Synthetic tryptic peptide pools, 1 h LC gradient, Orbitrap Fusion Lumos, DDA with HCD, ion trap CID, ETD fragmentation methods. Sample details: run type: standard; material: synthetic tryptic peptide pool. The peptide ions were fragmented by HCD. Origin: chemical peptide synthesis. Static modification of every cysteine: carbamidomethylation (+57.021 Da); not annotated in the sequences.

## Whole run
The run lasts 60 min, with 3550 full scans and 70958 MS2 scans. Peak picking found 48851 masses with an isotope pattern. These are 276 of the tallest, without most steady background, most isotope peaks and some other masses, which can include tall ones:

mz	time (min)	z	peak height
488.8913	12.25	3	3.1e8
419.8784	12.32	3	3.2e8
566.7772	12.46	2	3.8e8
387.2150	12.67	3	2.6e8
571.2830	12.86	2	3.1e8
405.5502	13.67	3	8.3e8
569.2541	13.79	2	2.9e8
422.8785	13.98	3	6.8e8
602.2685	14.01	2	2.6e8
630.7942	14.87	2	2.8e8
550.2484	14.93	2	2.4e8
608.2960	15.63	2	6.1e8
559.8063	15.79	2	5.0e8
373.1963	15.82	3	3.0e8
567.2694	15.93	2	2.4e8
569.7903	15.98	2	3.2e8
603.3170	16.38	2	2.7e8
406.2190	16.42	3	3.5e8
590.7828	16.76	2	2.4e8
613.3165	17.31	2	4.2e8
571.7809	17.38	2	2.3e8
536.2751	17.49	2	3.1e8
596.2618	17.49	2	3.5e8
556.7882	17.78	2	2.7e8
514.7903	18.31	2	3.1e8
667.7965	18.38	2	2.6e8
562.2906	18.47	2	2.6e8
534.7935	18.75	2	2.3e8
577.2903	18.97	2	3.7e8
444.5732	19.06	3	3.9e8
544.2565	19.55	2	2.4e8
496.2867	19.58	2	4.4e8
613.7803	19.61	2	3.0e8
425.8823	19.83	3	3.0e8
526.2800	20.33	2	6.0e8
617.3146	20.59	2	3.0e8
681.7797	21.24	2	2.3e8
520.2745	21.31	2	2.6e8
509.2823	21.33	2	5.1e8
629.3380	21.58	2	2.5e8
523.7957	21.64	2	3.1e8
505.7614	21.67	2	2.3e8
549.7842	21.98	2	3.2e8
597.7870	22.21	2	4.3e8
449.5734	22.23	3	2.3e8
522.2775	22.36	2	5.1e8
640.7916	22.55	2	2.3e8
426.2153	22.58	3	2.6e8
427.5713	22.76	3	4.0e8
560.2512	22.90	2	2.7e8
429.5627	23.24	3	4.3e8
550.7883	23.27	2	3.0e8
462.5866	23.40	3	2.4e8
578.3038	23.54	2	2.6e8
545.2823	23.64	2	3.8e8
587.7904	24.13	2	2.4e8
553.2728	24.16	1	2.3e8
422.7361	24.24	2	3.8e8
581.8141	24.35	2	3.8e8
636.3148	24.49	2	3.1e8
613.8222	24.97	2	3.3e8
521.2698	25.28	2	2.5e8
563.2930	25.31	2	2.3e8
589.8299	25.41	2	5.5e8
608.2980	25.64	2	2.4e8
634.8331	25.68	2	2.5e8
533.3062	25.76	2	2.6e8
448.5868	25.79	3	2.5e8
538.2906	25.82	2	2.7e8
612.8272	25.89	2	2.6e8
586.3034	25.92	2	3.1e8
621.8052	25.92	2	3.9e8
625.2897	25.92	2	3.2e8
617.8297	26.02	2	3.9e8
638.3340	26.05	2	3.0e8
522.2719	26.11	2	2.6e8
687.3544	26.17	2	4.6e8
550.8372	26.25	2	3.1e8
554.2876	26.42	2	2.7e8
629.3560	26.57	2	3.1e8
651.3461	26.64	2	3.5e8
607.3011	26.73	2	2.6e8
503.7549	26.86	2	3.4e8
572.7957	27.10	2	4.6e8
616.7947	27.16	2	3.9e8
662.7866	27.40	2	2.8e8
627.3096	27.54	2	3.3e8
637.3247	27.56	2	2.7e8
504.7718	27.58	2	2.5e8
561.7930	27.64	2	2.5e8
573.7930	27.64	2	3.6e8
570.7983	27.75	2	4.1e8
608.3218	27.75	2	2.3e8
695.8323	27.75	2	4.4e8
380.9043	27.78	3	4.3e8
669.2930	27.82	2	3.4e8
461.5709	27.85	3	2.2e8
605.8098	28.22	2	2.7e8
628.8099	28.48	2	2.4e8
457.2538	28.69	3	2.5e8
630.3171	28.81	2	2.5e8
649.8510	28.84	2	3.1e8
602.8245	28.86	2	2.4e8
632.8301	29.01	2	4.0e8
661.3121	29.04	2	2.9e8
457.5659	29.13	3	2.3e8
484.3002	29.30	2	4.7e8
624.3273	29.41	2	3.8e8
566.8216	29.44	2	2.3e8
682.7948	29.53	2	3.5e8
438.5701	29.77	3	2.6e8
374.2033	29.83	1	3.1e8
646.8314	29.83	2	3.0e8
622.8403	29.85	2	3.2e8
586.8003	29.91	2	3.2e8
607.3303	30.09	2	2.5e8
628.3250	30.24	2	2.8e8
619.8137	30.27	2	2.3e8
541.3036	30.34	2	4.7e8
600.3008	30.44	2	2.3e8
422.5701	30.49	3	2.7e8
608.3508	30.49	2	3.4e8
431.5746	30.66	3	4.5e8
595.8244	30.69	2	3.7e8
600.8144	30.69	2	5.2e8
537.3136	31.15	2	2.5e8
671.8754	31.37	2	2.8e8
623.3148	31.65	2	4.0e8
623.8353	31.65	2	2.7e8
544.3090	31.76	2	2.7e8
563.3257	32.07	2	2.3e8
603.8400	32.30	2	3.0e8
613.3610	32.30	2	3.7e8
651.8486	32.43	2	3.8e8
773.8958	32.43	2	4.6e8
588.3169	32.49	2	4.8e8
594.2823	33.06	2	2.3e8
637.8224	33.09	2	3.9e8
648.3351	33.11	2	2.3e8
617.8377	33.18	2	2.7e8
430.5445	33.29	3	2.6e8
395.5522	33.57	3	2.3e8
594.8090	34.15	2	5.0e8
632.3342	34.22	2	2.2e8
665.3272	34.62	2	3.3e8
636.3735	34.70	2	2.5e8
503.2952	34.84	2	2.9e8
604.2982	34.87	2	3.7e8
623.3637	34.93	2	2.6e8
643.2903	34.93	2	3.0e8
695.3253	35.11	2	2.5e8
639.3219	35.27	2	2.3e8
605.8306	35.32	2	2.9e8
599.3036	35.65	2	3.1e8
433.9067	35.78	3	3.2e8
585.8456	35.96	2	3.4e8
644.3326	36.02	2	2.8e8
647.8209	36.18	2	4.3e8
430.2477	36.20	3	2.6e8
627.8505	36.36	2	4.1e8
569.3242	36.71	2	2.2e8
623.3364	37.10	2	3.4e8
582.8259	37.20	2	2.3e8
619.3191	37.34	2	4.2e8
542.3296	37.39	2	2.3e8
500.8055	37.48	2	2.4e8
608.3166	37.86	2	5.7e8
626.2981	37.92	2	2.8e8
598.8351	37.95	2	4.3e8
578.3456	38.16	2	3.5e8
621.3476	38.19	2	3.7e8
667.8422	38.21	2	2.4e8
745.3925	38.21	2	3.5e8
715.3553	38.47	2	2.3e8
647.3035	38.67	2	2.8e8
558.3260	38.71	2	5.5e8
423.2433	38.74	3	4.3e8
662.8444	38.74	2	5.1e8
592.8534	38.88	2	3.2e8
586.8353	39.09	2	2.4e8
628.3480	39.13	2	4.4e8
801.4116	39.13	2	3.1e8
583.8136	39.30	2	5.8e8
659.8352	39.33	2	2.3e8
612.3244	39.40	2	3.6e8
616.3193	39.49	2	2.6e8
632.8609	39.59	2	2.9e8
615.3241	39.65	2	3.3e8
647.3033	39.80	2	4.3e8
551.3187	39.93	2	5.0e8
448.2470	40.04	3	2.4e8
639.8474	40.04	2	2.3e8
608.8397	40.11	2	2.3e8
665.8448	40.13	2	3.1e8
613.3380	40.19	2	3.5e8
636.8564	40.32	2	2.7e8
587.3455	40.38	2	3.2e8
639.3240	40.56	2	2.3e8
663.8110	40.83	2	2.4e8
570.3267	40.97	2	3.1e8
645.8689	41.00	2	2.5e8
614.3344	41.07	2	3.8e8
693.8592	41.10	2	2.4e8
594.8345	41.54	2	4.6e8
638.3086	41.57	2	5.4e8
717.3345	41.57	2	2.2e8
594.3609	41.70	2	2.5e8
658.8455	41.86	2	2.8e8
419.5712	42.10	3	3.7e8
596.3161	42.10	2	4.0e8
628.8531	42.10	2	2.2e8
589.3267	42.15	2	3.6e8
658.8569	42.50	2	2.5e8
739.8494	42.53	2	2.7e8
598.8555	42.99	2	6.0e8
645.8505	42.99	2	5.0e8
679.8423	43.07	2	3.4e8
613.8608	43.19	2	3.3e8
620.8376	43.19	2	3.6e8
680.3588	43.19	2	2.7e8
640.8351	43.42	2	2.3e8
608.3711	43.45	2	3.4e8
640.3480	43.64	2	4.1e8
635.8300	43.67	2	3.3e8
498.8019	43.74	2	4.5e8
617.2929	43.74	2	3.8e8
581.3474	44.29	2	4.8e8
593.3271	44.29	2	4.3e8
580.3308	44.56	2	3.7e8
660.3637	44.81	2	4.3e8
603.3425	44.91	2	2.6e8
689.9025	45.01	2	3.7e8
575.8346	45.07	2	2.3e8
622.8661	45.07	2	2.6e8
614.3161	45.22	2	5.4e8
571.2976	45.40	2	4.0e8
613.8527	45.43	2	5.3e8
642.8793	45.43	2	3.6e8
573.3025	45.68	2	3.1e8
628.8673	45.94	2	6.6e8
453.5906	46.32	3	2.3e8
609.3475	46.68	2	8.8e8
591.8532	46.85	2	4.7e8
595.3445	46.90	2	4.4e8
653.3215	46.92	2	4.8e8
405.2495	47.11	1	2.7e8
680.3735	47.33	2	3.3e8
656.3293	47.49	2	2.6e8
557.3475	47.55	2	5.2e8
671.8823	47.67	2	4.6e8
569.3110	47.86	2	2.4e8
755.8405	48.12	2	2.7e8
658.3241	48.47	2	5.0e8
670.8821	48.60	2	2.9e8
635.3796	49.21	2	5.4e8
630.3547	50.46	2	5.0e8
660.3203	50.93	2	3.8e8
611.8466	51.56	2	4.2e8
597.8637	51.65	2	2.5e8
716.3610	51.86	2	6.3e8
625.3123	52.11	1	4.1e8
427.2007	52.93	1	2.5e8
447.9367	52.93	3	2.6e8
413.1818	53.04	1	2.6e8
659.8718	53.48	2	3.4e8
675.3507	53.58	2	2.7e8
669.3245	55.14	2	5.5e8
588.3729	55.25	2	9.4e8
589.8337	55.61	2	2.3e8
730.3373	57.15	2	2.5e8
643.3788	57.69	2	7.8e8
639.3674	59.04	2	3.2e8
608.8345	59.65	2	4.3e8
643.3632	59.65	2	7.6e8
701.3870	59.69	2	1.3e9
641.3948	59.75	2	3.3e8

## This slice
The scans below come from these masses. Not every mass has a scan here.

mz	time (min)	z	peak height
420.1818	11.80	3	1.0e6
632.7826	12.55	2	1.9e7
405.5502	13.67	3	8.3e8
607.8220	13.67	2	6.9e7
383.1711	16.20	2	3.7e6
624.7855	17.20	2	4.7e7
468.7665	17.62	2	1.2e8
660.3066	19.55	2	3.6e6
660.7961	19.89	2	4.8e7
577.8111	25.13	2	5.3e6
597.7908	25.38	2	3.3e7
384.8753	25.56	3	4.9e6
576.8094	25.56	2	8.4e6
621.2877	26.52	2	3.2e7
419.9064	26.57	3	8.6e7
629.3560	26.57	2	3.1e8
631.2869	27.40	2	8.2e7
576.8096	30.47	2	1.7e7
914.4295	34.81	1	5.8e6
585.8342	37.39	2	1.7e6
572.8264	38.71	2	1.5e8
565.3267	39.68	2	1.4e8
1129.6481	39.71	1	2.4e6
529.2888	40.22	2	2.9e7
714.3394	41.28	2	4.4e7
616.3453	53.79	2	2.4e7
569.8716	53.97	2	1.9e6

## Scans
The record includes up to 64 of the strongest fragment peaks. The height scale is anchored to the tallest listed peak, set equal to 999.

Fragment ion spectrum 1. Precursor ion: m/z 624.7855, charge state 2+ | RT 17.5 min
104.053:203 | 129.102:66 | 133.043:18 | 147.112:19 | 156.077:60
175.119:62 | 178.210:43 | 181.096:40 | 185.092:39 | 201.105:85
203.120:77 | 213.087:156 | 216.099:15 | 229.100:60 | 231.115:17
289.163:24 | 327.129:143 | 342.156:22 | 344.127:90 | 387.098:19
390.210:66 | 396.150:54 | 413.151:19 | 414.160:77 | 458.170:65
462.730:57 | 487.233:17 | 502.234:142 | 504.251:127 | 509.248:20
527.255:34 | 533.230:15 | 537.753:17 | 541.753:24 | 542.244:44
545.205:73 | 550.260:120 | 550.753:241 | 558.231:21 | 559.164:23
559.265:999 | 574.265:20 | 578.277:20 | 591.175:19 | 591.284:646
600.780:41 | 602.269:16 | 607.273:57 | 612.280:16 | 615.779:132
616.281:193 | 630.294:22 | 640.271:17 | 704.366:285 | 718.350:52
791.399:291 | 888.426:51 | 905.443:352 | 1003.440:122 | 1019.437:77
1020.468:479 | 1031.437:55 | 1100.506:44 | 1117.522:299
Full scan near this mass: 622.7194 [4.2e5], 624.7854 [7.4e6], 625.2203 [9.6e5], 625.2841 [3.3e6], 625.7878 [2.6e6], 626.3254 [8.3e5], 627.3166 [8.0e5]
Marked peaks:
ion	m/z
y1 +R	175.119
y2 +N	289.163
y3 +T	390.210
y4 +N	504.251
y5 +S	591.284
y6 +I	704.366
y7 +S	791.399
y8 +N	905.443
y9 +D	1020.468
y10 +P	1117.522
y10++	559.265
b2 +MP	229.100
b3 +D	344.127
b4 +N	458.170
b5 +S	545.205
y9-NH3	1003.440
y10-H2O++	550.260
y10-NH3++	550.753
b6-H2O	640.271
a2	201.105
prec-H2O++	615.779
internal-PD-CO	185.092
internal-PD	213.087
internal-NT	216.099
internal-PDN	327.129
internal-PDNS	414.160
Imm-M	104.053
prec-H2O++ isotope	616.281
Leading candidate: MPDNSISNTNR
ID confidence: high

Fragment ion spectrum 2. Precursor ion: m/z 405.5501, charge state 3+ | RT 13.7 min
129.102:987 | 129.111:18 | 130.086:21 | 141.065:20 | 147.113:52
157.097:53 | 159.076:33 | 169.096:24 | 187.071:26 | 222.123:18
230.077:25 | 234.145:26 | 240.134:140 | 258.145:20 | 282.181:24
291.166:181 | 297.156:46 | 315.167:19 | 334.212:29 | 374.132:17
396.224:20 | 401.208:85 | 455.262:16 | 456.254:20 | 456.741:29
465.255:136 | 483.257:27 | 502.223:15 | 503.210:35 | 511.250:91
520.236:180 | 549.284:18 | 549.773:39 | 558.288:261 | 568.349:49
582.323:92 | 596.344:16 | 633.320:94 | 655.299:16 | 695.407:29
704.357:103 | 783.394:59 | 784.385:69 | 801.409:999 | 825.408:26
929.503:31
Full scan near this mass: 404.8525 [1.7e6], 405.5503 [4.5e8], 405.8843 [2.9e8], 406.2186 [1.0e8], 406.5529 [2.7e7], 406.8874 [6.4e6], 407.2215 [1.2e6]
Marked peaks:
ion	m/z
y1 +K	147.113
y2 +S	234.145
y3 +G	291.166
y5 +ND	520.236
y6 +L	633.320
y7 +A	704.357
y8 +P	801.409
y8++	401.208
y9 +K	929.503
y9++	465.255
y11++ +GE	558.288
b2 +VG	157.097
b6	582.323
b7 +L	695.407
y1-NH3	130.086
y5-H2O	502.223
y5-NH3	503.210
y8-H2O	783.394
y8-NH3	784.385
y9-H2O++	456.254
y9-NH3++	456.741
y11-H2O++	549.284
y11-NH3++	549.773
b4-H2O	396.224
a2	129.102
a3	258.145
internal-GE-CO	159.076
internal-PA	169.096
internal-GE	187.071
internal-ND	230.077
internal-PAL	282.181
internal-GEK-H2O	297.156
internal-GEK	315.167
internal-NDGS	374.132
internal-PALND	511.250
Leading candidate: VGEKPALNDGSK
ID confidence: high

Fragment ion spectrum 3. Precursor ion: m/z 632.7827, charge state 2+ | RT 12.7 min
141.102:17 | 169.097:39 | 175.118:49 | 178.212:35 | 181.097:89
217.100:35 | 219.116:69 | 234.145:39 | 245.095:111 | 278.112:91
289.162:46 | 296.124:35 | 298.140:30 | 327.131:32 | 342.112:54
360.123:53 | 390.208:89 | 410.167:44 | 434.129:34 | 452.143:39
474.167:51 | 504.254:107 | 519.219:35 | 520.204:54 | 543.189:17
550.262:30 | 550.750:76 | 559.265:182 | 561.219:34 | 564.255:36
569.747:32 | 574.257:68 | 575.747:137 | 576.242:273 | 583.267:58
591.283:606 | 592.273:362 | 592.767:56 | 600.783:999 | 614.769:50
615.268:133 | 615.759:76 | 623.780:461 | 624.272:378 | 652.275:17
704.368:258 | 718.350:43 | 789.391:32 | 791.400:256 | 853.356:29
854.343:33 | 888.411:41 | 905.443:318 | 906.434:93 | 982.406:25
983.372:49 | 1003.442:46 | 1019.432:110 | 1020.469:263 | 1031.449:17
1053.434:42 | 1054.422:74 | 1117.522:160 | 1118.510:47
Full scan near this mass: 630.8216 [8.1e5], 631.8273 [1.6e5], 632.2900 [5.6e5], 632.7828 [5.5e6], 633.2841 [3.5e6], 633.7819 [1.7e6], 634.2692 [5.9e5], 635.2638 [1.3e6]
Against scan 1, the neutral mass is about 15.99 Da heavier. Shared peaks include scan 1's y4, y5, y6, y7, y8, y9, y10 and y10++. Moved by the same mass: that scan's b2 to 245.095, b3 to 360.123, b4 to 474.167.
Marked peaks:
ion	m/z
y1 +R	175.118
y2 +N	289.162
y3 +T	390.208
y4 +N	504.254
y5 +S	591.283
y6 +I	704.368
y7 +S	791.400
y8 +N	905.443
y9 +D	1020.469
y10 +P	1117.522
y10++	559.265
b2 +M(+15.99)P	245.095
b3 +D	360.123
b4 +N	474.167
y5-NH3	574.257
y8-NH3	888.411
y9-NH3	1003.442
y10-H2O++	550.262
y10-NH3++	550.750
b2-CH4SO	181.097
b3-CH4SO	296.124
b3-H2O	342.112
b4-CH4SO	410.167
b5-H2O	543.189
a2	217.100
prec-CH4SO++	600.783
prec-H2O++	623.780
prec-NH3++	624.272
internal-PDN	327.131
y8 isotope	906.434
Leading candidate: M(+15.99)PDNSISNTNR
ID confidence: high
Looks chimeric with: M(+15.99)VDDAGAAESQR (2+, m/z 633.27): y7 718.350, y8 789.391, y10 1019.432, y11 1118.510

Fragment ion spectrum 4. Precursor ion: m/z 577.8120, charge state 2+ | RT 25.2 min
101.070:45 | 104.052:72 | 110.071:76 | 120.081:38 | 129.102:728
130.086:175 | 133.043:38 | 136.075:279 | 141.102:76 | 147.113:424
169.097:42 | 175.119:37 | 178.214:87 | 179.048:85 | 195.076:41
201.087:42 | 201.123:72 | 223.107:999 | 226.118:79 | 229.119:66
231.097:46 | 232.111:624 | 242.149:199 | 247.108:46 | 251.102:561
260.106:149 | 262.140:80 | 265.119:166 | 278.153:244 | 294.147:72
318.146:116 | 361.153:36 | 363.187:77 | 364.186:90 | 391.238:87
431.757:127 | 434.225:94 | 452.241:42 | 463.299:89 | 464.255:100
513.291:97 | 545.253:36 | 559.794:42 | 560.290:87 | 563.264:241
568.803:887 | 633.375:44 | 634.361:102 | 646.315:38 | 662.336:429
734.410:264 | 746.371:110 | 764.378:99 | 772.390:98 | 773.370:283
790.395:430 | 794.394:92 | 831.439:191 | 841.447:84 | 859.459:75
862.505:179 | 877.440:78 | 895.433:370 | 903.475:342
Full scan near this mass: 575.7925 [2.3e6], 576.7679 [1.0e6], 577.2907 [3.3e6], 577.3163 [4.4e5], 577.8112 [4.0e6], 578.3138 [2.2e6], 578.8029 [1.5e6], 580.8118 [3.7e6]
Marked peaks: no assignments
Leading candidate: no confident match

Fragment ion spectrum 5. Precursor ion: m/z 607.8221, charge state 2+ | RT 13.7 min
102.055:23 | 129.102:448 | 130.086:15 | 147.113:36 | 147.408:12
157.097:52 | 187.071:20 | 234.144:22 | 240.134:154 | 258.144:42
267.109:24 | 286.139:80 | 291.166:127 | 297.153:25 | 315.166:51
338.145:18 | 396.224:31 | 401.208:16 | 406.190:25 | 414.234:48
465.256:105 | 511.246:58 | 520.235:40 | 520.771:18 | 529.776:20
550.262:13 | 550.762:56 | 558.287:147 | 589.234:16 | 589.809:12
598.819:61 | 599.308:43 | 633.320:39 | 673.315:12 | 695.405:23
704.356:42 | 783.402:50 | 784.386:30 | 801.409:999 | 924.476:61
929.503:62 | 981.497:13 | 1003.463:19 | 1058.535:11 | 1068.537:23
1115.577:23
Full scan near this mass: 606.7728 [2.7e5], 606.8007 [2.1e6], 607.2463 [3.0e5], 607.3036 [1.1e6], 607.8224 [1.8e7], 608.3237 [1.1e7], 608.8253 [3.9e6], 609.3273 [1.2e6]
Same neutral mass as scan 2, at another charge and at about the same time. The peaks in common include scan 2's y5, y6, y7, y8, y8++, y9, y9++ and y11++.
Marked peaks:
ion	m/z
y1 +K	147.113
y2 +S	234.144
y3 +G	291.166
y4 +D	406.190
y5 +N	520.235
y6 +L	633.320
y7 +A	704.356
y8 +P	801.409
y8++	401.208
y9 +K	929.503
y9++	465.256
y10++ +E	529.776
y11 +G	1115.577
y11++	558.287
b2 +VG	157.097
b3 +E	286.139
b4 +K	414.234
b7 +PAL	695.405
b9 +ND	924.476
b10 +G	981.497
b11 +S	1068.537
y1-NH3	130.086
y8-H2O	783.402
y8-NH3	784.386
y10-H2O++	520.771
b4-H2O	396.224
a2	129.102
a3	258.144
prec-H2O++	598.819
prec-NH3++	599.308
internal-GE	187.071
internal-GEK-H2O	297.153
internal-GEK	315.166
internal-PALND	511.246
Imm-E	102.055
Leading candidate: VGEKPALNDGSK
ID confidence: high

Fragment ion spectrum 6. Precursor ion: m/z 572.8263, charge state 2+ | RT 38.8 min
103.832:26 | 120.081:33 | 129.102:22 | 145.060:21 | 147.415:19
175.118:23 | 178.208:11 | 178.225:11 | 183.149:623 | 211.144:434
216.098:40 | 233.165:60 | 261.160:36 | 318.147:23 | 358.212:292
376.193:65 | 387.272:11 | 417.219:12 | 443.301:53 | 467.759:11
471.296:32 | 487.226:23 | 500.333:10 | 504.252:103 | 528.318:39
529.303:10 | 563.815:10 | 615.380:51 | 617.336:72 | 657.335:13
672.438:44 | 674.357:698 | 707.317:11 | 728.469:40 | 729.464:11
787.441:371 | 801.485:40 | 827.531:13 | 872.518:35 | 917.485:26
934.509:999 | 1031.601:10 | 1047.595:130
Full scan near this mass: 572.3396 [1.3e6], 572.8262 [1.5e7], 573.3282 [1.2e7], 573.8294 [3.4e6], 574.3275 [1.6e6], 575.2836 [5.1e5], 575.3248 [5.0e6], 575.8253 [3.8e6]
Marked peaks:
ion	m/z
y1 +R	175.118
y4 +GGS	376.193
y5 +Q	504.252
y6 +I	617.336
y7 +G	674.357
y8 +L	787.441
y9 +F	934.509
y9++	467.759
y10 +I	1047.595
b2 +PI	211.144
b3 +F	358.212
b4 +L	471.296
b5 +G	528.318
y5-NH3	487.226
y7-NH3	657.335
y9-NH3	917.485
a2	183.149
a4	443.301
internal-GS	145.060
internal-IF-CO	233.165
internal-IF	261.160
Imm-F	120.081
Leading candidate: PIFLGIQGGSR
ID confidence: high

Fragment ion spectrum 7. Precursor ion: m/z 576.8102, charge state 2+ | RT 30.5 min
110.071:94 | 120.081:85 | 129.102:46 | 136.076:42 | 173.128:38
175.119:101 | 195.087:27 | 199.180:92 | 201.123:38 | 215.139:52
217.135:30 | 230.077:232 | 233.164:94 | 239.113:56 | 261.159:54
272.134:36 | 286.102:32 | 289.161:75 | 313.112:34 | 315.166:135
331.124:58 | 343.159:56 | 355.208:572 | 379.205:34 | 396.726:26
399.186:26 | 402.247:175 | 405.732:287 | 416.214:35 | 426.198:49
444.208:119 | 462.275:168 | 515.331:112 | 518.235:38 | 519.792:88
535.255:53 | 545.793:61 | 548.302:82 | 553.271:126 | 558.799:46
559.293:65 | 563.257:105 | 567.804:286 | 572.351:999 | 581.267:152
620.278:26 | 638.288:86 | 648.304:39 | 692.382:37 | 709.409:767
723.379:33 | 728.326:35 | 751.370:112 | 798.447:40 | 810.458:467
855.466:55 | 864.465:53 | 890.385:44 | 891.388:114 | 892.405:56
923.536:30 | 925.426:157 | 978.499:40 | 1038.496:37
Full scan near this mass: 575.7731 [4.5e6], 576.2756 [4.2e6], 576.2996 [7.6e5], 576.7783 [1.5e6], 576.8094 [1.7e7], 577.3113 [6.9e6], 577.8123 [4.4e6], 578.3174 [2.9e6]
Marked peaks:
ion	m/z
y1 +R	175.119
y2 +N	289.161
y3 +I	402.247
y4 +I	515.331
y5 +G	572.351
y6 +H	709.409
y6++	355.208
y7 +T	810.458
y7++	405.732
y8 +L	923.536
y8++	462.275
y9++ +D	519.792
y10++ +G	548.302
b3 +GGD	230.077
b4 +L	343.159
b5 +T	444.208
b6 +H	581.267
b7 +G	638.288
b8 +I	751.370
b9 +I	864.465
b10 +N	978.499
y2-NH3	272.134
y6-NH3	692.382
y7-H2O++	396.726
b5-H2O	426.198
b6-H2O	563.257
b7-H2O	620.278
a4	315.166
a5	416.214
a6	553.271
a8	723.379
prec-H2O++	567.804
internal-HG	195.087
internal-LT	215.139
internal-TH	239.113
Imm-H	110.071
Leading candidate: GGDLTHGIINR
ID confidence: high

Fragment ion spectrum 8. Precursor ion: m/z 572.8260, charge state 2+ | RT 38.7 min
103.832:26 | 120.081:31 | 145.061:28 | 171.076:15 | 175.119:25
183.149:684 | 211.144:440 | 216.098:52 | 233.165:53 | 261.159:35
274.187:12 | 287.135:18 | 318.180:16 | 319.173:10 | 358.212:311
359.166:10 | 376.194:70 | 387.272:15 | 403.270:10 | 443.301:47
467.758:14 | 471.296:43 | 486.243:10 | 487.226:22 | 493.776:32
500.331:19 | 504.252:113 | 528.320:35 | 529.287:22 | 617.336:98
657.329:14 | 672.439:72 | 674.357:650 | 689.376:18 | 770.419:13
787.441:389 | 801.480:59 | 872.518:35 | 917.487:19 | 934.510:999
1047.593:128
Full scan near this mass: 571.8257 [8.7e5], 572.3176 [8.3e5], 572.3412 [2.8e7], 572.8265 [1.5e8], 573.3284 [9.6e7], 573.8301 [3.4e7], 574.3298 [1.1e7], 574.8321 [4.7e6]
Same precursor as scan 6 and at about the same time. Recurring here: scan 6's y4, y5, y6, y7, y8, y9, y9++ and y10.
Marked peaks:
ion	m/z
y1 +R	175.119
y3 +GS	319.173
y4 +G	376.194
y5 +Q	504.252
y6 +I	617.336
y7 +G	674.357
y8 +L	787.441
y9 +F	934.510
y9++	467.758
y10 +I	1047.593
b2 +PI	211.144
b3 +F	358.212
b4 +L	471.296
b5 +G	528.320
y4-NH3	359.166
y5-H2O	486.243
y5-NH3	487.226
y7-NH3	657.329
y8-NH3	770.419
y9-NH3	917.487
a2	183.149
a4	443.301
internal-GS	145.061
internal-IF-CO	233.165
internal-IF	261.159
internal-FLG	318.180
Imm-F	120.081
Leading candidate: PIFLGIQGGSR
ID confidence: high

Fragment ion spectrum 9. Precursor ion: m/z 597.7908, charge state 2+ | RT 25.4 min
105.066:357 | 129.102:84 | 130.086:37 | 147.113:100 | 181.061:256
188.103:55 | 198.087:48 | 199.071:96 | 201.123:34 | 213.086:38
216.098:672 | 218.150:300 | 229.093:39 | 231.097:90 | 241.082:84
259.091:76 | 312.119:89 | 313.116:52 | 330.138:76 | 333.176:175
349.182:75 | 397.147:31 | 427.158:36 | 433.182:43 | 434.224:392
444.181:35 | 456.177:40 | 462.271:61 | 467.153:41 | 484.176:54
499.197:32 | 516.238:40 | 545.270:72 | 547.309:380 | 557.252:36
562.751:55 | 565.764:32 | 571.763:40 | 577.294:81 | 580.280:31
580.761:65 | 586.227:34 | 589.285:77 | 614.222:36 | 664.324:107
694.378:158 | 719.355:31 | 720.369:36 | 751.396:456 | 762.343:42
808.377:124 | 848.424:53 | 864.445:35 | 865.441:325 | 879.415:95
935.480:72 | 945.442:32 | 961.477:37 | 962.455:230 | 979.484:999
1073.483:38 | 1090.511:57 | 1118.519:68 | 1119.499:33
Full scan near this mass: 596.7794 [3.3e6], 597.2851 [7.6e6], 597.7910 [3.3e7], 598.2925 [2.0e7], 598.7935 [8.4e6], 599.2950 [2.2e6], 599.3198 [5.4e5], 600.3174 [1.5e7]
Marked peaks:
ion	m/z
y1 +K	147.113
y2 +A	218.150
y3 +D	333.176
y4 +T	434.224
y5 +L	547.309
y6 +F	694.378
y7 +G	751.396
y8 +N	865.441
y9 +N	979.484
b2 +SQ	216.098
b3 +N	330.138
b4 +N	444.181
y1-H2O	129.102
y1-NH3	130.086
y2-NH3	201.123
y9-H2O	961.477
y9-NH3	962.455
y10-NH3	1090.511
y10-H2O++	545.270
b2-H2O	198.087
b2-NH3	199.071
b3-NH3	313.116
b4-NH3	427.158
b5-NH3	484.176
a2	188.103
internal-NN	229.093
internal-NNGF	433.182
Leading candidate: SQNNGFLTDAK
ID confidence: high

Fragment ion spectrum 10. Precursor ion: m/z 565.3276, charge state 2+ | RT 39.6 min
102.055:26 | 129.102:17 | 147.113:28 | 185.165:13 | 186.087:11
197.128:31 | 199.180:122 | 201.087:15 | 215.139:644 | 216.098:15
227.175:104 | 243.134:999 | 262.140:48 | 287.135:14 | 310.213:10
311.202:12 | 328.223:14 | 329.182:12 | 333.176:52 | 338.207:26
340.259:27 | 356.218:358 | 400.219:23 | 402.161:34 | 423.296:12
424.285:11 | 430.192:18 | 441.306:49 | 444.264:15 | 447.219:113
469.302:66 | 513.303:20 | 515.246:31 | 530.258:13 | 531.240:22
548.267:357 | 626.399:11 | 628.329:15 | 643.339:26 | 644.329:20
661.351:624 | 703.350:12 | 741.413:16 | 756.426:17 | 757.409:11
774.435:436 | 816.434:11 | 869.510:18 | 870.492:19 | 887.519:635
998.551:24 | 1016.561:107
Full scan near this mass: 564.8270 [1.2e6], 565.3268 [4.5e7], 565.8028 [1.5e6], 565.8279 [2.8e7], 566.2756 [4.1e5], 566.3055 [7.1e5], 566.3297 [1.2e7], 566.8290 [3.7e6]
Marked peaks:
ion	m/z
y1 +K	147.113
y2 +D	262.140
y3 +A	333.176
y4 +N	447.219
y5 +T	548.267
y6 +L	661.351
y7 +L	774.435
y8 +L	887.519
y8++	444.264
y9 +E	1016.561
b2 +LE	243.134
b3 +L	356.218
b4 +L	469.302
y1-H2O	129.102
y4-NH3	430.192
y5-H2O	530.258
y5-NH3	531.240
y6-H2O	643.339
y6-NH3	644.329
y7-H2O	756.426
y7-NH3	757.409
y8-H2O	869.510
y8-NH3	870.492
y9-H2O	998.551
b3-H2O	338.207
a2	215.139
a3	328.223
a4	441.306
internal-NA	186.087
internal-LL-CO	199.180
internal-TN	216.098
internal-LL	227.175
internal-TNA	287.135
internal-LTN	329.182
internal-LLL	340.259
internal-LTNA	400.219
internal-TNAD	402.161
Imm-E	102.055
Leading candidate: LELLLTNADK
ID confidence: high

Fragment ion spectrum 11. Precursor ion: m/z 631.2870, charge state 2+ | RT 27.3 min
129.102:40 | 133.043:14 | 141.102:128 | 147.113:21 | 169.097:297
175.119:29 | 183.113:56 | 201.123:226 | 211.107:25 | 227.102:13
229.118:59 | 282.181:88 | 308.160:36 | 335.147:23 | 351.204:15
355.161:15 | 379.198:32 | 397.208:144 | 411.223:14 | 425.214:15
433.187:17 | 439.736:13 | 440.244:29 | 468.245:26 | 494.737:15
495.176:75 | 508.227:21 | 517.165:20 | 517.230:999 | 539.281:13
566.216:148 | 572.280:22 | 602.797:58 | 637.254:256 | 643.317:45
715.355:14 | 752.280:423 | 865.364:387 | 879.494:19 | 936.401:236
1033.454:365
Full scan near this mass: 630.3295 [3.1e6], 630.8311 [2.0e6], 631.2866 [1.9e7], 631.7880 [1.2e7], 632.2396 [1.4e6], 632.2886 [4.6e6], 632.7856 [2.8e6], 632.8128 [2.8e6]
Marked peaks:
ion	m/z
y1 +R	175.119
y2 +C	335.147
y3 +C	495.176
y4 +A	566.216
y5 +A	637.254
y6 +D	752.280
y7 +L	865.364
y7++	433.187
y8 +A	936.401
y9 +P	1033.454
y9++	517.230
b2 +EV	229.118
b4 +PA	397.208
y9-H2O++	508.227
b2-H2O	211.107
b3-H2O	308.160
b4-H2O	379.198
a2	201.123
internal-PA-CO	141.102
internal-PA	169.097
internal-PAL	282.181
internal-PALDA	468.245
internal-PALDAA	539.281
Imm-C(cam)	133.043
Leading candidate: EVPALDAACCR
ID confidence: high

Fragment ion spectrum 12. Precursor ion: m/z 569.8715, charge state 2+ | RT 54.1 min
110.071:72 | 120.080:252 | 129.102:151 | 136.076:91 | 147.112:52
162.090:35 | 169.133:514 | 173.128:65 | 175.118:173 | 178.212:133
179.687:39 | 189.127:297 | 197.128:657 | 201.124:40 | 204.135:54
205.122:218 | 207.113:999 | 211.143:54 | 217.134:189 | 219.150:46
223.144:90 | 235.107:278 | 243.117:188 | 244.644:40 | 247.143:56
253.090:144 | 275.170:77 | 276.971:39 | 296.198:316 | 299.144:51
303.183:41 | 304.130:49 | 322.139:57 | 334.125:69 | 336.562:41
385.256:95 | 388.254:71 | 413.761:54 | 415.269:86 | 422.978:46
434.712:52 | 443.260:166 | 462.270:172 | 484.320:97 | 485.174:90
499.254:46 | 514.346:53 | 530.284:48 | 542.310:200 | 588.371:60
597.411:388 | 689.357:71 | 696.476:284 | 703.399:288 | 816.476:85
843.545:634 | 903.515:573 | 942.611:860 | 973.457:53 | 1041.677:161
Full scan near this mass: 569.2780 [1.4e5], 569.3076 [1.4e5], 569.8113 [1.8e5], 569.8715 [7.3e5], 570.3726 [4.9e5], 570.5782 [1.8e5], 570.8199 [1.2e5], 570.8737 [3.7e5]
Marked peaks:
ion	m/z
y1 +R	175.118
y3 +PL	385.256
y4 +V	484.320
y5 +L	597.411
y6 +V	696.476
y7 +F	843.545
y8 +V	942.611
y9 +V	1041.677
b2 +PV	197.128
b3 +V	296.198
b4 +F	443.260
y7-NH3++	413.761
a2	169.133
a4	415.269
internal-PL	211.143
internal-VF-CO	219.150
internal-VF	247.143
Imm-F	120.080
Leading candidate: PVVFVLVPLR
ID confidence: high

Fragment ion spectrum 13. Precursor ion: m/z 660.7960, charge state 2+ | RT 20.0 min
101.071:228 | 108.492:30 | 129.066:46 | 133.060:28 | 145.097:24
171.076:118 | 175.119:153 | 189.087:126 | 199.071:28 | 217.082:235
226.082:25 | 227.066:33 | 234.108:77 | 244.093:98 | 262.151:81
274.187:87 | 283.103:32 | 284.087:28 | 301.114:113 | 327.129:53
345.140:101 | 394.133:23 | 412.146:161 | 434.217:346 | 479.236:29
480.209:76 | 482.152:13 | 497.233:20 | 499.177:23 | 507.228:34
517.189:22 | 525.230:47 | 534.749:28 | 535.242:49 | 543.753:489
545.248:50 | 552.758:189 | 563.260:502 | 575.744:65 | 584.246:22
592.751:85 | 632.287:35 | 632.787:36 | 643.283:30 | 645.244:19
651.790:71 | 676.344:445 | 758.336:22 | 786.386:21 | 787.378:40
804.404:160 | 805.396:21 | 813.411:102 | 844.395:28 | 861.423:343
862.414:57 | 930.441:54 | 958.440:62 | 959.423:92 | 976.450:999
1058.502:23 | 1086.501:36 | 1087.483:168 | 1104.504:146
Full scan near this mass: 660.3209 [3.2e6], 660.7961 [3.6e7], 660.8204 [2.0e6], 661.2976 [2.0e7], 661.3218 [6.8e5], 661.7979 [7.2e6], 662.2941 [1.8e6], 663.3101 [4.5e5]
Marked peaks:
ion	m/z
y1 +R	175.119
y2 +V	274.187
y3 +C	434.217
y4 +E	563.260
y5 +L	676.344
y6 +Q	804.404
y7 +G	861.423
y8 +N(+0.98)	976.450
y9 +Q	1104.504
y9++	552.758
b2 +TD	217.082
b3 +Q	345.140
b5 +N(+0.98)G	517.189
b6 +Q	645.244
b7 +L	758.336
y4-H2O	545.248
y6-H2O	786.386
y6-NH3	787.378
y7-NH3	844.395
y8-H2O	958.440
y8-NH3	959.423
y9-H2O	1086.501
y9-NH3	1087.483
y9-H2O++	543.753
b2-H2O	199.071
b3-H2O	327.129
b5-H2O	499.177
a2	189.087
prec-H2O++	651.790
internal-DQ	244.093
internal-QN(+0.98)G	301.114
Imm-Q	101.071
y6 isotope	805.396
y7 isotope	862.414
Leading candidate: TDQN(+0.98)GQLECVR
ID confidence: high

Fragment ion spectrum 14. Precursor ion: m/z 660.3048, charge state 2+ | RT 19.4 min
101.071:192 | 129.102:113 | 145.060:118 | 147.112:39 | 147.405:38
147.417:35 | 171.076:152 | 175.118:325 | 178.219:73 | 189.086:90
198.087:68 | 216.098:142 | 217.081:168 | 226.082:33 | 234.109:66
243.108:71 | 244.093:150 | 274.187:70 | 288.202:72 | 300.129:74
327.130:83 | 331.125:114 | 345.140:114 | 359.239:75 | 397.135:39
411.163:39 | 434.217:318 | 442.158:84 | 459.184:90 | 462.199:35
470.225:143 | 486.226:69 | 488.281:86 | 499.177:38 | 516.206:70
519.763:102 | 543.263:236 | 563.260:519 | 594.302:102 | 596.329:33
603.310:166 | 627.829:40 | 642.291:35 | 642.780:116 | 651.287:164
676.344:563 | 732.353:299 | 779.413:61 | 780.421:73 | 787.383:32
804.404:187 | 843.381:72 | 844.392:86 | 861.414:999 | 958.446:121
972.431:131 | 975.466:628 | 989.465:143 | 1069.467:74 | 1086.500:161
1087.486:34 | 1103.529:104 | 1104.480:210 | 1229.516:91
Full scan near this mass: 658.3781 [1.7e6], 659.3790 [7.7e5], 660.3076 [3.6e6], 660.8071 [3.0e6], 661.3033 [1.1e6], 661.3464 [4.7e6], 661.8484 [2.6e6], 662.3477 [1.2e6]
Against scan 13, this peptide measures about 0.98 Da lighter. The peaks in common include scan 13's b2, b3, y1, y2, y3, y4, y5 and y6. Moved by the same mass: scan 13's b5 to 516.206, y8 to 975.466, y9 to 1103.529.
Marked peaks:
ion	m/z
y1 +R	175.118
y2 +V	274.187
y3 +C	434.217
y4 +E	563.260
y5 +L	676.344
y6 +Q	804.404
y8 +NG	975.466
y9 +Q	1103.529
b2 +TD	217.081
b3 +Q	345.140
b4 +N	459.184
b5 +G	516.206
y6-NH3	787.383
y7-NH3	844.392
y8-NH3	958.446
y9-NH3	1086.500
y9-H2O++	543.263
b3-H2O	327.130
b4-NH3	442.158
b5-NH3	499.177
a2	189.086
internal-DQ-CO	216.098
internal-QN	243.108
internal-DQ	244.093
internal-QNG	300.129
Imm-Q	101.071
y9-NH3 isotope	1087.486
Leading candidate: TDQNGQLECVR
ID confidence: high

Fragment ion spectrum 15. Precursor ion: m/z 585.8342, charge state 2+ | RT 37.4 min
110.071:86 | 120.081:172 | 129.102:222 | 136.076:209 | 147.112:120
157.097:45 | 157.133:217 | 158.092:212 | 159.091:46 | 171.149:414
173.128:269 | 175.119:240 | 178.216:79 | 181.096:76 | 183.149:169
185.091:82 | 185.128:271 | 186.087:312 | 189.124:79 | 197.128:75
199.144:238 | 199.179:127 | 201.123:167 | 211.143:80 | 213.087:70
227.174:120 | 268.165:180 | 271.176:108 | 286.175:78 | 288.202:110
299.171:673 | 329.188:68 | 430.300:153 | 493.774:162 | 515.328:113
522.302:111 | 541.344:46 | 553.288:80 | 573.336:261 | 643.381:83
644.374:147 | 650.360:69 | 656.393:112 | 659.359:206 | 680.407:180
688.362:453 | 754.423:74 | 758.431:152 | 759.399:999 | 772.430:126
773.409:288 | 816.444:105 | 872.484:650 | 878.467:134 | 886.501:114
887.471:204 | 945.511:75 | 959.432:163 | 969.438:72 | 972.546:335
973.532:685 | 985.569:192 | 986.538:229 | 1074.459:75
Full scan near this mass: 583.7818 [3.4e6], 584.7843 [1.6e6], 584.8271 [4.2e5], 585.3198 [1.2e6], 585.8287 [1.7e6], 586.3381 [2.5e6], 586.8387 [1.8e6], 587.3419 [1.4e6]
Marked peaks:
ion	m/z
y1 +R	175.119
y2 +I	288.202
y6	759.399
y7 +G	816.444
y8 +A	887.471
y9 +V	986.538
y9++	493.774
b2 +LA	185.128
y1-NH3	158.092
y2-NH3	271.176
a2	157.133
internal-AVAG	299.171
Leading candidate: LAVAGEDARIR
ID confidence: fairly high

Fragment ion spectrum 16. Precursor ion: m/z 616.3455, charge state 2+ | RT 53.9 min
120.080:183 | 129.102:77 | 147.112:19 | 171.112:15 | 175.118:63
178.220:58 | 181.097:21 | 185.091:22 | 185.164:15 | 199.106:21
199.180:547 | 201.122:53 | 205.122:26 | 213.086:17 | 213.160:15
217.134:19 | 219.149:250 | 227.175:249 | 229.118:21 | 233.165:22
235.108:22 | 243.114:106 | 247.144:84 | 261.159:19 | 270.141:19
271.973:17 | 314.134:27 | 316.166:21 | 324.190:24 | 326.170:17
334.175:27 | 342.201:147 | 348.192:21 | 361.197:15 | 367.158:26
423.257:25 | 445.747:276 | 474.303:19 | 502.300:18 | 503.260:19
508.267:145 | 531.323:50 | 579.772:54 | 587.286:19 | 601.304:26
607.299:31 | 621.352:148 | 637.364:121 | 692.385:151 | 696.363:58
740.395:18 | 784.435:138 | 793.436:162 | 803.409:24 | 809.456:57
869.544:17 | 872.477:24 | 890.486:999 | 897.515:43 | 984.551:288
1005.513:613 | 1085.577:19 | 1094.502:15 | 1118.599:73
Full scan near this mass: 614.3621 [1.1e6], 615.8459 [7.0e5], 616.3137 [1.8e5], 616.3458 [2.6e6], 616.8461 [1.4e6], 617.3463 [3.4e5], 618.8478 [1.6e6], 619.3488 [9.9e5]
Marked peaks:
ion	m/z
y1 +R	175.118
y2 +W	361.197
y3 +F	508.267
y4 +I	621.352
y5 +A	692.385
y6 +T	793.436
y7 +P	890.486
y7++	445.747
y8 +D	1005.513
y8++	503.260
y9 +L	1118.599
b2 +LL	227.175
b3 +D	342.201
y7-H2O	872.477
b3-H2O	324.190
a2	199.180
internal-PT-CO	171.112
internal-PT-H2O	181.097
internal-DP-CO	185.091
internal-PT	199.106
internal-LD-CO	201.122
internal-DP	213.086
internal-LD	229.118
internal-IF-CO	233.165
internal-IF	261.159
internal-PTA	270.141
internal-DPT	314.134
internal-LDP	326.170
Imm-F	120.080
Leading candidate: LLDPTAIFWR
ID confidence: high

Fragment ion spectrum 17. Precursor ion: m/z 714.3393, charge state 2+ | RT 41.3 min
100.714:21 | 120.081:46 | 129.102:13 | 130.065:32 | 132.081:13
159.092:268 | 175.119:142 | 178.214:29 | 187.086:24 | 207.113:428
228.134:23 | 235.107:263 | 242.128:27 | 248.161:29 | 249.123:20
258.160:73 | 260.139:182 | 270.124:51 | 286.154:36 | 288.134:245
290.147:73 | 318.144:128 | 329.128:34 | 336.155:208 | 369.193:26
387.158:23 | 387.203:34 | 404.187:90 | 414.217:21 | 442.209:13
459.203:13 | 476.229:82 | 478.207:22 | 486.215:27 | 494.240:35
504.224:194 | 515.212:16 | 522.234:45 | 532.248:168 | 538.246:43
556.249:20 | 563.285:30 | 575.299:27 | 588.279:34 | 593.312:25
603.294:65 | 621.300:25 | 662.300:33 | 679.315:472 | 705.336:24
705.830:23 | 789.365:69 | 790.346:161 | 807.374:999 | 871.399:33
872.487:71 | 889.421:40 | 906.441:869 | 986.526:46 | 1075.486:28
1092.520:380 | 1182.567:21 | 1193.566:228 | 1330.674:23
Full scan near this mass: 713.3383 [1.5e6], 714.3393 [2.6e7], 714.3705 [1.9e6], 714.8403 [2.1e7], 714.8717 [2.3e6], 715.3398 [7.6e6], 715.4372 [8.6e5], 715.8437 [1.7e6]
Marked peaks:
ion	m/z
y1 +R	175.119
y2 +D	290.147
y3 +N	404.187
y4 +Q	532.248
y5 +F	679.315
y6 +Q	807.374
y7 +V	906.441
y8 +W	1092.520
y9 +T	1193.566
b2 +SF	235.107
b3 +T	336.155
b4 +W	522.234
b5 +V	621.300
y3-NH3	387.158
y6-H2O	789.365
y6-NH3	790.346
y7-NH3	889.421
y8-NH3	1075.486
y8-NH3++	538.246
y9-H2O++	588.279
b3-H2O	318.144
b4-H2O	504.224
b5-H2O	603.294
a2	207.113
a4	494.240
a5	593.312
prec-H2O++	705.336
prec-NH3++	705.830
internal-VQ	228.134
internal-FT	249.123
internal-WV-CO	258.160
internal-TW-CO	260.139
internal-TW-H2O	270.124
internal-WV	286.154
internal-TW	288.134
internal-TWV-H2O	369.193
internal-TWV	387.203
internal-WVQ	414.217
Imm-F	120.081
Imm-W	159.092
Leading candidate: SFTWVQFQNDR
ID confidence: high

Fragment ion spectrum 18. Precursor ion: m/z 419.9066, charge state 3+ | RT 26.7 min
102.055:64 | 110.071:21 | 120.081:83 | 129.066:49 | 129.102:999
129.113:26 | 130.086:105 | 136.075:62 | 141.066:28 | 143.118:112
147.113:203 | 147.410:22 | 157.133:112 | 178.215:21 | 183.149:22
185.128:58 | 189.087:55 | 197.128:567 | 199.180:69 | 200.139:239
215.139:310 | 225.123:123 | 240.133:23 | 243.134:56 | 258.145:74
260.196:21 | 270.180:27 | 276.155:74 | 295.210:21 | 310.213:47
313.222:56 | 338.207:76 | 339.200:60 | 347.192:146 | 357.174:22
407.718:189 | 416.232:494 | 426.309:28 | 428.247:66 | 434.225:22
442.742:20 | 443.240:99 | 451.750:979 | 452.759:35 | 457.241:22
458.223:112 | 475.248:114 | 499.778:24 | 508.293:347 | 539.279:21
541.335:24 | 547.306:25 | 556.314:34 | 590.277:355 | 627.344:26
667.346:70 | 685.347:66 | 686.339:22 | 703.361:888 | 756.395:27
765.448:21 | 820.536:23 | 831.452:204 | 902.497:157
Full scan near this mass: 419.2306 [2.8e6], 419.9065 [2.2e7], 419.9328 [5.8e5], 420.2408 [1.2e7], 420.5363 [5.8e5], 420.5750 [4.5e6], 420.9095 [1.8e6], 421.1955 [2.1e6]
Marked peaks:
ion	m/z
y1 +K	147.113
y2 +E	276.155
y3 +A	347.192
y4 +Q	475.248
y5 +D	590.277
y6 +L	703.361
y7 +K	831.452
y7++	416.232
y8 +A	902.497
y8++	451.750
y9++ +I	508.293
y9+++	339.200
b2 +EL	243.134
y1-H2O	129.102
y1-NH3	130.086
y2-H2O	258.145
y4-H2O	457.241
y4-NH3	458.223
y6-H2O	685.347
y6-NH3	686.339
y7-NH3++	407.718
y8-H2O++	442.742
y8-NH3++	443.240
y9-NH3++	499.778
b2-H2O	225.123
b3-H2O	338.207
b7-H2O	765.448
a1	102.055
a2	215.139
internal-IA-CO	157.133
internal-IA	185.128
internal-AK	200.139
internal-IAK	313.222
internal-LDQ	357.174
internal-LIAK	426.309
internal-AKLD	428.247
Leading candidate: ELIAKLDQAEK
ID confidence: high

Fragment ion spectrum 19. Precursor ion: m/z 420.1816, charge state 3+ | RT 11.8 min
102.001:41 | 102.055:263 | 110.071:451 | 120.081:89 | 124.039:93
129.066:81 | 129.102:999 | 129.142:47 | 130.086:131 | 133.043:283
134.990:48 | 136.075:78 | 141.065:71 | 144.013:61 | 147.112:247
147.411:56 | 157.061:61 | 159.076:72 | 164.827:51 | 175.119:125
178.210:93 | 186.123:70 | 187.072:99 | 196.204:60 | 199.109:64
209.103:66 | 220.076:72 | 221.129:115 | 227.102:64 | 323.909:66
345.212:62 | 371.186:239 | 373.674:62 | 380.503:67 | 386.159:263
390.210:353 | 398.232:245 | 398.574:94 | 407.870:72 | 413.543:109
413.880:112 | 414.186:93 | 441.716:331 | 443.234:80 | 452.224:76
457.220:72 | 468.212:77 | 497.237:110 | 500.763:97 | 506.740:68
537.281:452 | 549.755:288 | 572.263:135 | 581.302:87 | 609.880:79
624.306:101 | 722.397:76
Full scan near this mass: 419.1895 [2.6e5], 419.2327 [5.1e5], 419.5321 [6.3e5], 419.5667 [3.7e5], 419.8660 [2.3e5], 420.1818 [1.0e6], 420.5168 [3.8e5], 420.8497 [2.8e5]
Marked peaks: no assignments
Leading candidate: none found

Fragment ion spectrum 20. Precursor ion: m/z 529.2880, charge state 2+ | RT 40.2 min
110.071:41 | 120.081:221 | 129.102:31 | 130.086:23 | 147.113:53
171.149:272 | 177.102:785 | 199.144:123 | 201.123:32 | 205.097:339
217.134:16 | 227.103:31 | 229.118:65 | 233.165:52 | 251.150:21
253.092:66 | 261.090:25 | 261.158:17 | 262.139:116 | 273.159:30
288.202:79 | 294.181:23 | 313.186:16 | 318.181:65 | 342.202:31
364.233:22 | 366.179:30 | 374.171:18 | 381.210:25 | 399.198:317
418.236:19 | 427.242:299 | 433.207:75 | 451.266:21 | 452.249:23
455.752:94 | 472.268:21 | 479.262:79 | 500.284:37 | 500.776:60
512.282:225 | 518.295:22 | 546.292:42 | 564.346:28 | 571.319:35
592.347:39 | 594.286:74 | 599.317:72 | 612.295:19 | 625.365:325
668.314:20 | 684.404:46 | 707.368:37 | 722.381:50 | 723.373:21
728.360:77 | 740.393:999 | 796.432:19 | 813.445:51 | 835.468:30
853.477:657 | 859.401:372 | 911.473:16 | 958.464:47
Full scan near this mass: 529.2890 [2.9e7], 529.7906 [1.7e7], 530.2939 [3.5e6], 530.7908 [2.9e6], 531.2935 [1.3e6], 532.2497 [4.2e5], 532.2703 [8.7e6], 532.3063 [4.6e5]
Marked peaks:
ion	m/z
y1 +K	147.113
y2 +D	262.139
y3 +H	399.198
y4 +L	512.282
y5 +L	625.365
y5++	313.186
y6 +D	740.393
y7 +I	853.477
y7++	427.242
y8++ +F	500.776
b2 +GF	205.097
b3 +I	318.181
b4 +D	433.207
b5 +L	546.292
b7 +LH	796.432
y1-H2O	129.102
y1-NH3	130.086
y6-H2O	722.381
y6-NH3	723.373
y7-H2O	835.468
y7-H2O++	418.236
a2	177.102
a5	518.295
internal-ID-CO	201.123
internal-ID	229.118
internal-FI-CO	233.165
internal-LH	251.150
internal-HD	253.092
internal-FI	261.158
internal-IDL	342.202
internal-LLH	364.233
internal-LHD	366.179
internal-DLLH	479.262
Imm-H	110.071
Imm-F	120.081
Leading candidate: GFIDLLHDK
ID confidence: high

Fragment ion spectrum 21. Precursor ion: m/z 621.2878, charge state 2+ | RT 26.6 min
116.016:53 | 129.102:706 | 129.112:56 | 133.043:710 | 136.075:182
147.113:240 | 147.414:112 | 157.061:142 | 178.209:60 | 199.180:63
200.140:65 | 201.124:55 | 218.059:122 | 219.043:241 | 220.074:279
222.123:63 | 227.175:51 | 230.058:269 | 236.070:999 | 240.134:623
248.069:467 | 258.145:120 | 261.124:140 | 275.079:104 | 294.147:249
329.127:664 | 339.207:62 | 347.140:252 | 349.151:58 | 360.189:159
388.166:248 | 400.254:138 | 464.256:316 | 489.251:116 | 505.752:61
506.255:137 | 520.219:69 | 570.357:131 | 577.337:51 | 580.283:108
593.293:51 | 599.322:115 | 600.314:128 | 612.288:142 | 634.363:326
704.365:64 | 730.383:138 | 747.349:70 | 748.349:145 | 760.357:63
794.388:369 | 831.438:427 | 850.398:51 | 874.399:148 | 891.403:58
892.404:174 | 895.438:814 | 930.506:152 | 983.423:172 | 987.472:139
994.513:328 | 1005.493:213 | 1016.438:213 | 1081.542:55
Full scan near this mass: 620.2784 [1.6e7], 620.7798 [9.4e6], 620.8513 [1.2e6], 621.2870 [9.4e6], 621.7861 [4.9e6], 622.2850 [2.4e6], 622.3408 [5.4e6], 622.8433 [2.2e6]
Marked peaks:
ion	m/z
y1 +K	147.113
y2 +M(+15.99)	294.147
y4 +GI	464.256
y5 +I	577.337
y6 +G	634.363
y7 +C	794.388
y8 +T	895.438
y9 +V	994.513
y10 +S	1081.542
b2 +CS	248.069
b3 +V	347.140
y1-H2O	129.102
y4-CH4SO	400.254
y6-CH4SO	570.357
y7-CH4SO	730.383
y8-CH4SO	831.438
y9-CH4SO	930.506
y9-NH3++	489.251
b2-H2O	230.058
b3-H2O	329.127
a1	133.043
a2	220.074
prec-H2O++	612.288
internal-VT	201.124
internal-CG	218.059
internal-IM(+15.99)	261.124
internal-CGIG	388.166
Leading candidate: CSVTCGIGIM(+15.99)K
ID confidence: high

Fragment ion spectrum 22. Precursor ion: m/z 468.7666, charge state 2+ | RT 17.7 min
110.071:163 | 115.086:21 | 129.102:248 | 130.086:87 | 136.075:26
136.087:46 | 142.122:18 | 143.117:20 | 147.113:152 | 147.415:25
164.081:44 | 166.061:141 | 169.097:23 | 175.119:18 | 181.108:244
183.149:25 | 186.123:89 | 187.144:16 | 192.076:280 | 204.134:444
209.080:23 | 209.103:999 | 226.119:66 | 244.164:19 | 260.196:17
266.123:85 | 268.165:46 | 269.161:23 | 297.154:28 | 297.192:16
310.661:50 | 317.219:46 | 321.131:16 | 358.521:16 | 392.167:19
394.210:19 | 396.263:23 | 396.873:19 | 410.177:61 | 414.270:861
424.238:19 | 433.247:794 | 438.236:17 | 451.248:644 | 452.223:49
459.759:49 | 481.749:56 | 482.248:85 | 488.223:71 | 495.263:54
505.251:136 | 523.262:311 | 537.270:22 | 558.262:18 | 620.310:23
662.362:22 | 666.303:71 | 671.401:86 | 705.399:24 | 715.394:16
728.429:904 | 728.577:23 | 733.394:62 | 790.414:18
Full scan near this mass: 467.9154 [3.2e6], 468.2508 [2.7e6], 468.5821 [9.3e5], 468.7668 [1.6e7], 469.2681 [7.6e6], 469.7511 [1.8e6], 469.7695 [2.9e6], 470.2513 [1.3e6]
Marked peaks:
ion	m/z
y1 +K	147.113
y2 +G	204.134
y3 +L	317.219
y4 +P	414.270
y7 +GSI	671.401
y8 +G	728.429
y9++ +H	433.247
b2 +AH	209.103
b3 +G	266.123
b5 +GS	410.177
b6 +I	523.262
b7 +P	620.310
b7++	310.661
b8 +L	733.394
b9 +G	790.414
y1-H2O	129.102
y1-NH3	130.086
y2-H2O	186.123
y4-H2O	396.263
y9-H2O++	424.238
b5-H2O	392.167
b6-H2O	505.251
b8-H2O	715.394
a2	181.108
a6	495.263
a8	705.399
prec-H2O++	459.759
internal-PLG	268.165
Imm-H	110.071
Leading candidate: AHGGSIPLGK
ID confidence: high

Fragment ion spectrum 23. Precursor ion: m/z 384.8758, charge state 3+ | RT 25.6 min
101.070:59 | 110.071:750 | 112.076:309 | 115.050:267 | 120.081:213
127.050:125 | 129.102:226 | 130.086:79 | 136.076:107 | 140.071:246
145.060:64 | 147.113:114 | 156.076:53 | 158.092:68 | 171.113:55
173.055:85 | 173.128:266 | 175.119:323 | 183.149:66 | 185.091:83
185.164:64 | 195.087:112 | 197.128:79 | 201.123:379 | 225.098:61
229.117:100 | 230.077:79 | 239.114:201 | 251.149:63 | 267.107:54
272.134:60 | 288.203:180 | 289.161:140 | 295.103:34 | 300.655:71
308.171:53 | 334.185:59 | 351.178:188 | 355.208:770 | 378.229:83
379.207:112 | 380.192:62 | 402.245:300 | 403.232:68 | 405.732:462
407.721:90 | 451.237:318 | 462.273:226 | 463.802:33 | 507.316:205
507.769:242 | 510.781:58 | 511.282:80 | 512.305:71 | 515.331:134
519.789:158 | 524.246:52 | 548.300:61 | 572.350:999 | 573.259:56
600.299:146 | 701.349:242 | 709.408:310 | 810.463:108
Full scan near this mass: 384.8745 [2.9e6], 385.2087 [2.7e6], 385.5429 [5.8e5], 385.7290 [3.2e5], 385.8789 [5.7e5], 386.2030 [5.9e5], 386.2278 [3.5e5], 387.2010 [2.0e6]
The same neutral mass as scan 7, in a different charge state, but 5 min earlier. Recurring here: scan 7's y5, y6, y6++, y7, y7++, y8++, y9++ and y10++.
Marked peaks:
ion	m/z
y1 +R	175.119
y2 +N	289.161
y3 +I	402.245
y4 +I	515.331
y5 +G	572.350
y6 +H	709.408
y6++	355.208
y7 +T	810.463
y7++	405.732
y8++ +L	462.273
y9++ +D	519.789
y10++ +G	548.300
b2 +GG	115.050
b3 +D	230.077
y1-NH3	158.092
y2-NH3	272.134
y9-H2O++	510.781
internal-GD-CO	145.060
internal-GI	171.113
internal-GD	173.055
internal-HG	195.087
internal-DL-CO	201.123
internal-DL	229.117
internal-TH	239.114
internal-HGI	308.171
Imm-H	110.071
Leading candidate: GGDLTHGIINR
ID confidence: high

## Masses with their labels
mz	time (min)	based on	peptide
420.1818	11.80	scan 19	unknown
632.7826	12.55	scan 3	M(+15.99)PDNSISNTNR
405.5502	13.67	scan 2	VGEKPALNDGSK
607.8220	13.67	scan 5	VGEKPALNDGSK
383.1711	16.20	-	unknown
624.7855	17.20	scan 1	MPDNSISNTNR
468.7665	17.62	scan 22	AHGGSIPLGK
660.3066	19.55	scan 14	TDQNGQLECVR
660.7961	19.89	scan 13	TDQN(+0.98)GQLECVR
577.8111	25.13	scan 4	unknown
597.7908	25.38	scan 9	SQNNGFLTDAK
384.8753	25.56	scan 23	GGDLTHGIINR
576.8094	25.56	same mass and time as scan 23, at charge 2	GGDLTHGIINR
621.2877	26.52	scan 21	CSVTCGIGIM(+15.99)K
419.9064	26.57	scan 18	ELIAKLDQAEK
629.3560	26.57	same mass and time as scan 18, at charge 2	ELIAKLDQAEK
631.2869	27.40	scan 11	EVPALDAACCR
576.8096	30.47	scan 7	GGDLTHGIINR
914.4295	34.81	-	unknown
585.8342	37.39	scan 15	LAVAGEDARIR
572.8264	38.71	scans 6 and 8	PIFLGIQGGSR
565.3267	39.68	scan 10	LELLLTNADK
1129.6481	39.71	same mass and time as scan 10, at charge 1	LELLLTNADK
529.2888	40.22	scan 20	GFIDLLHDK
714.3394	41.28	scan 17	SFTWVQFQNDR
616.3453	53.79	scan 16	LLDPTAIFWR
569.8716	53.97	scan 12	PVVFVLVPLR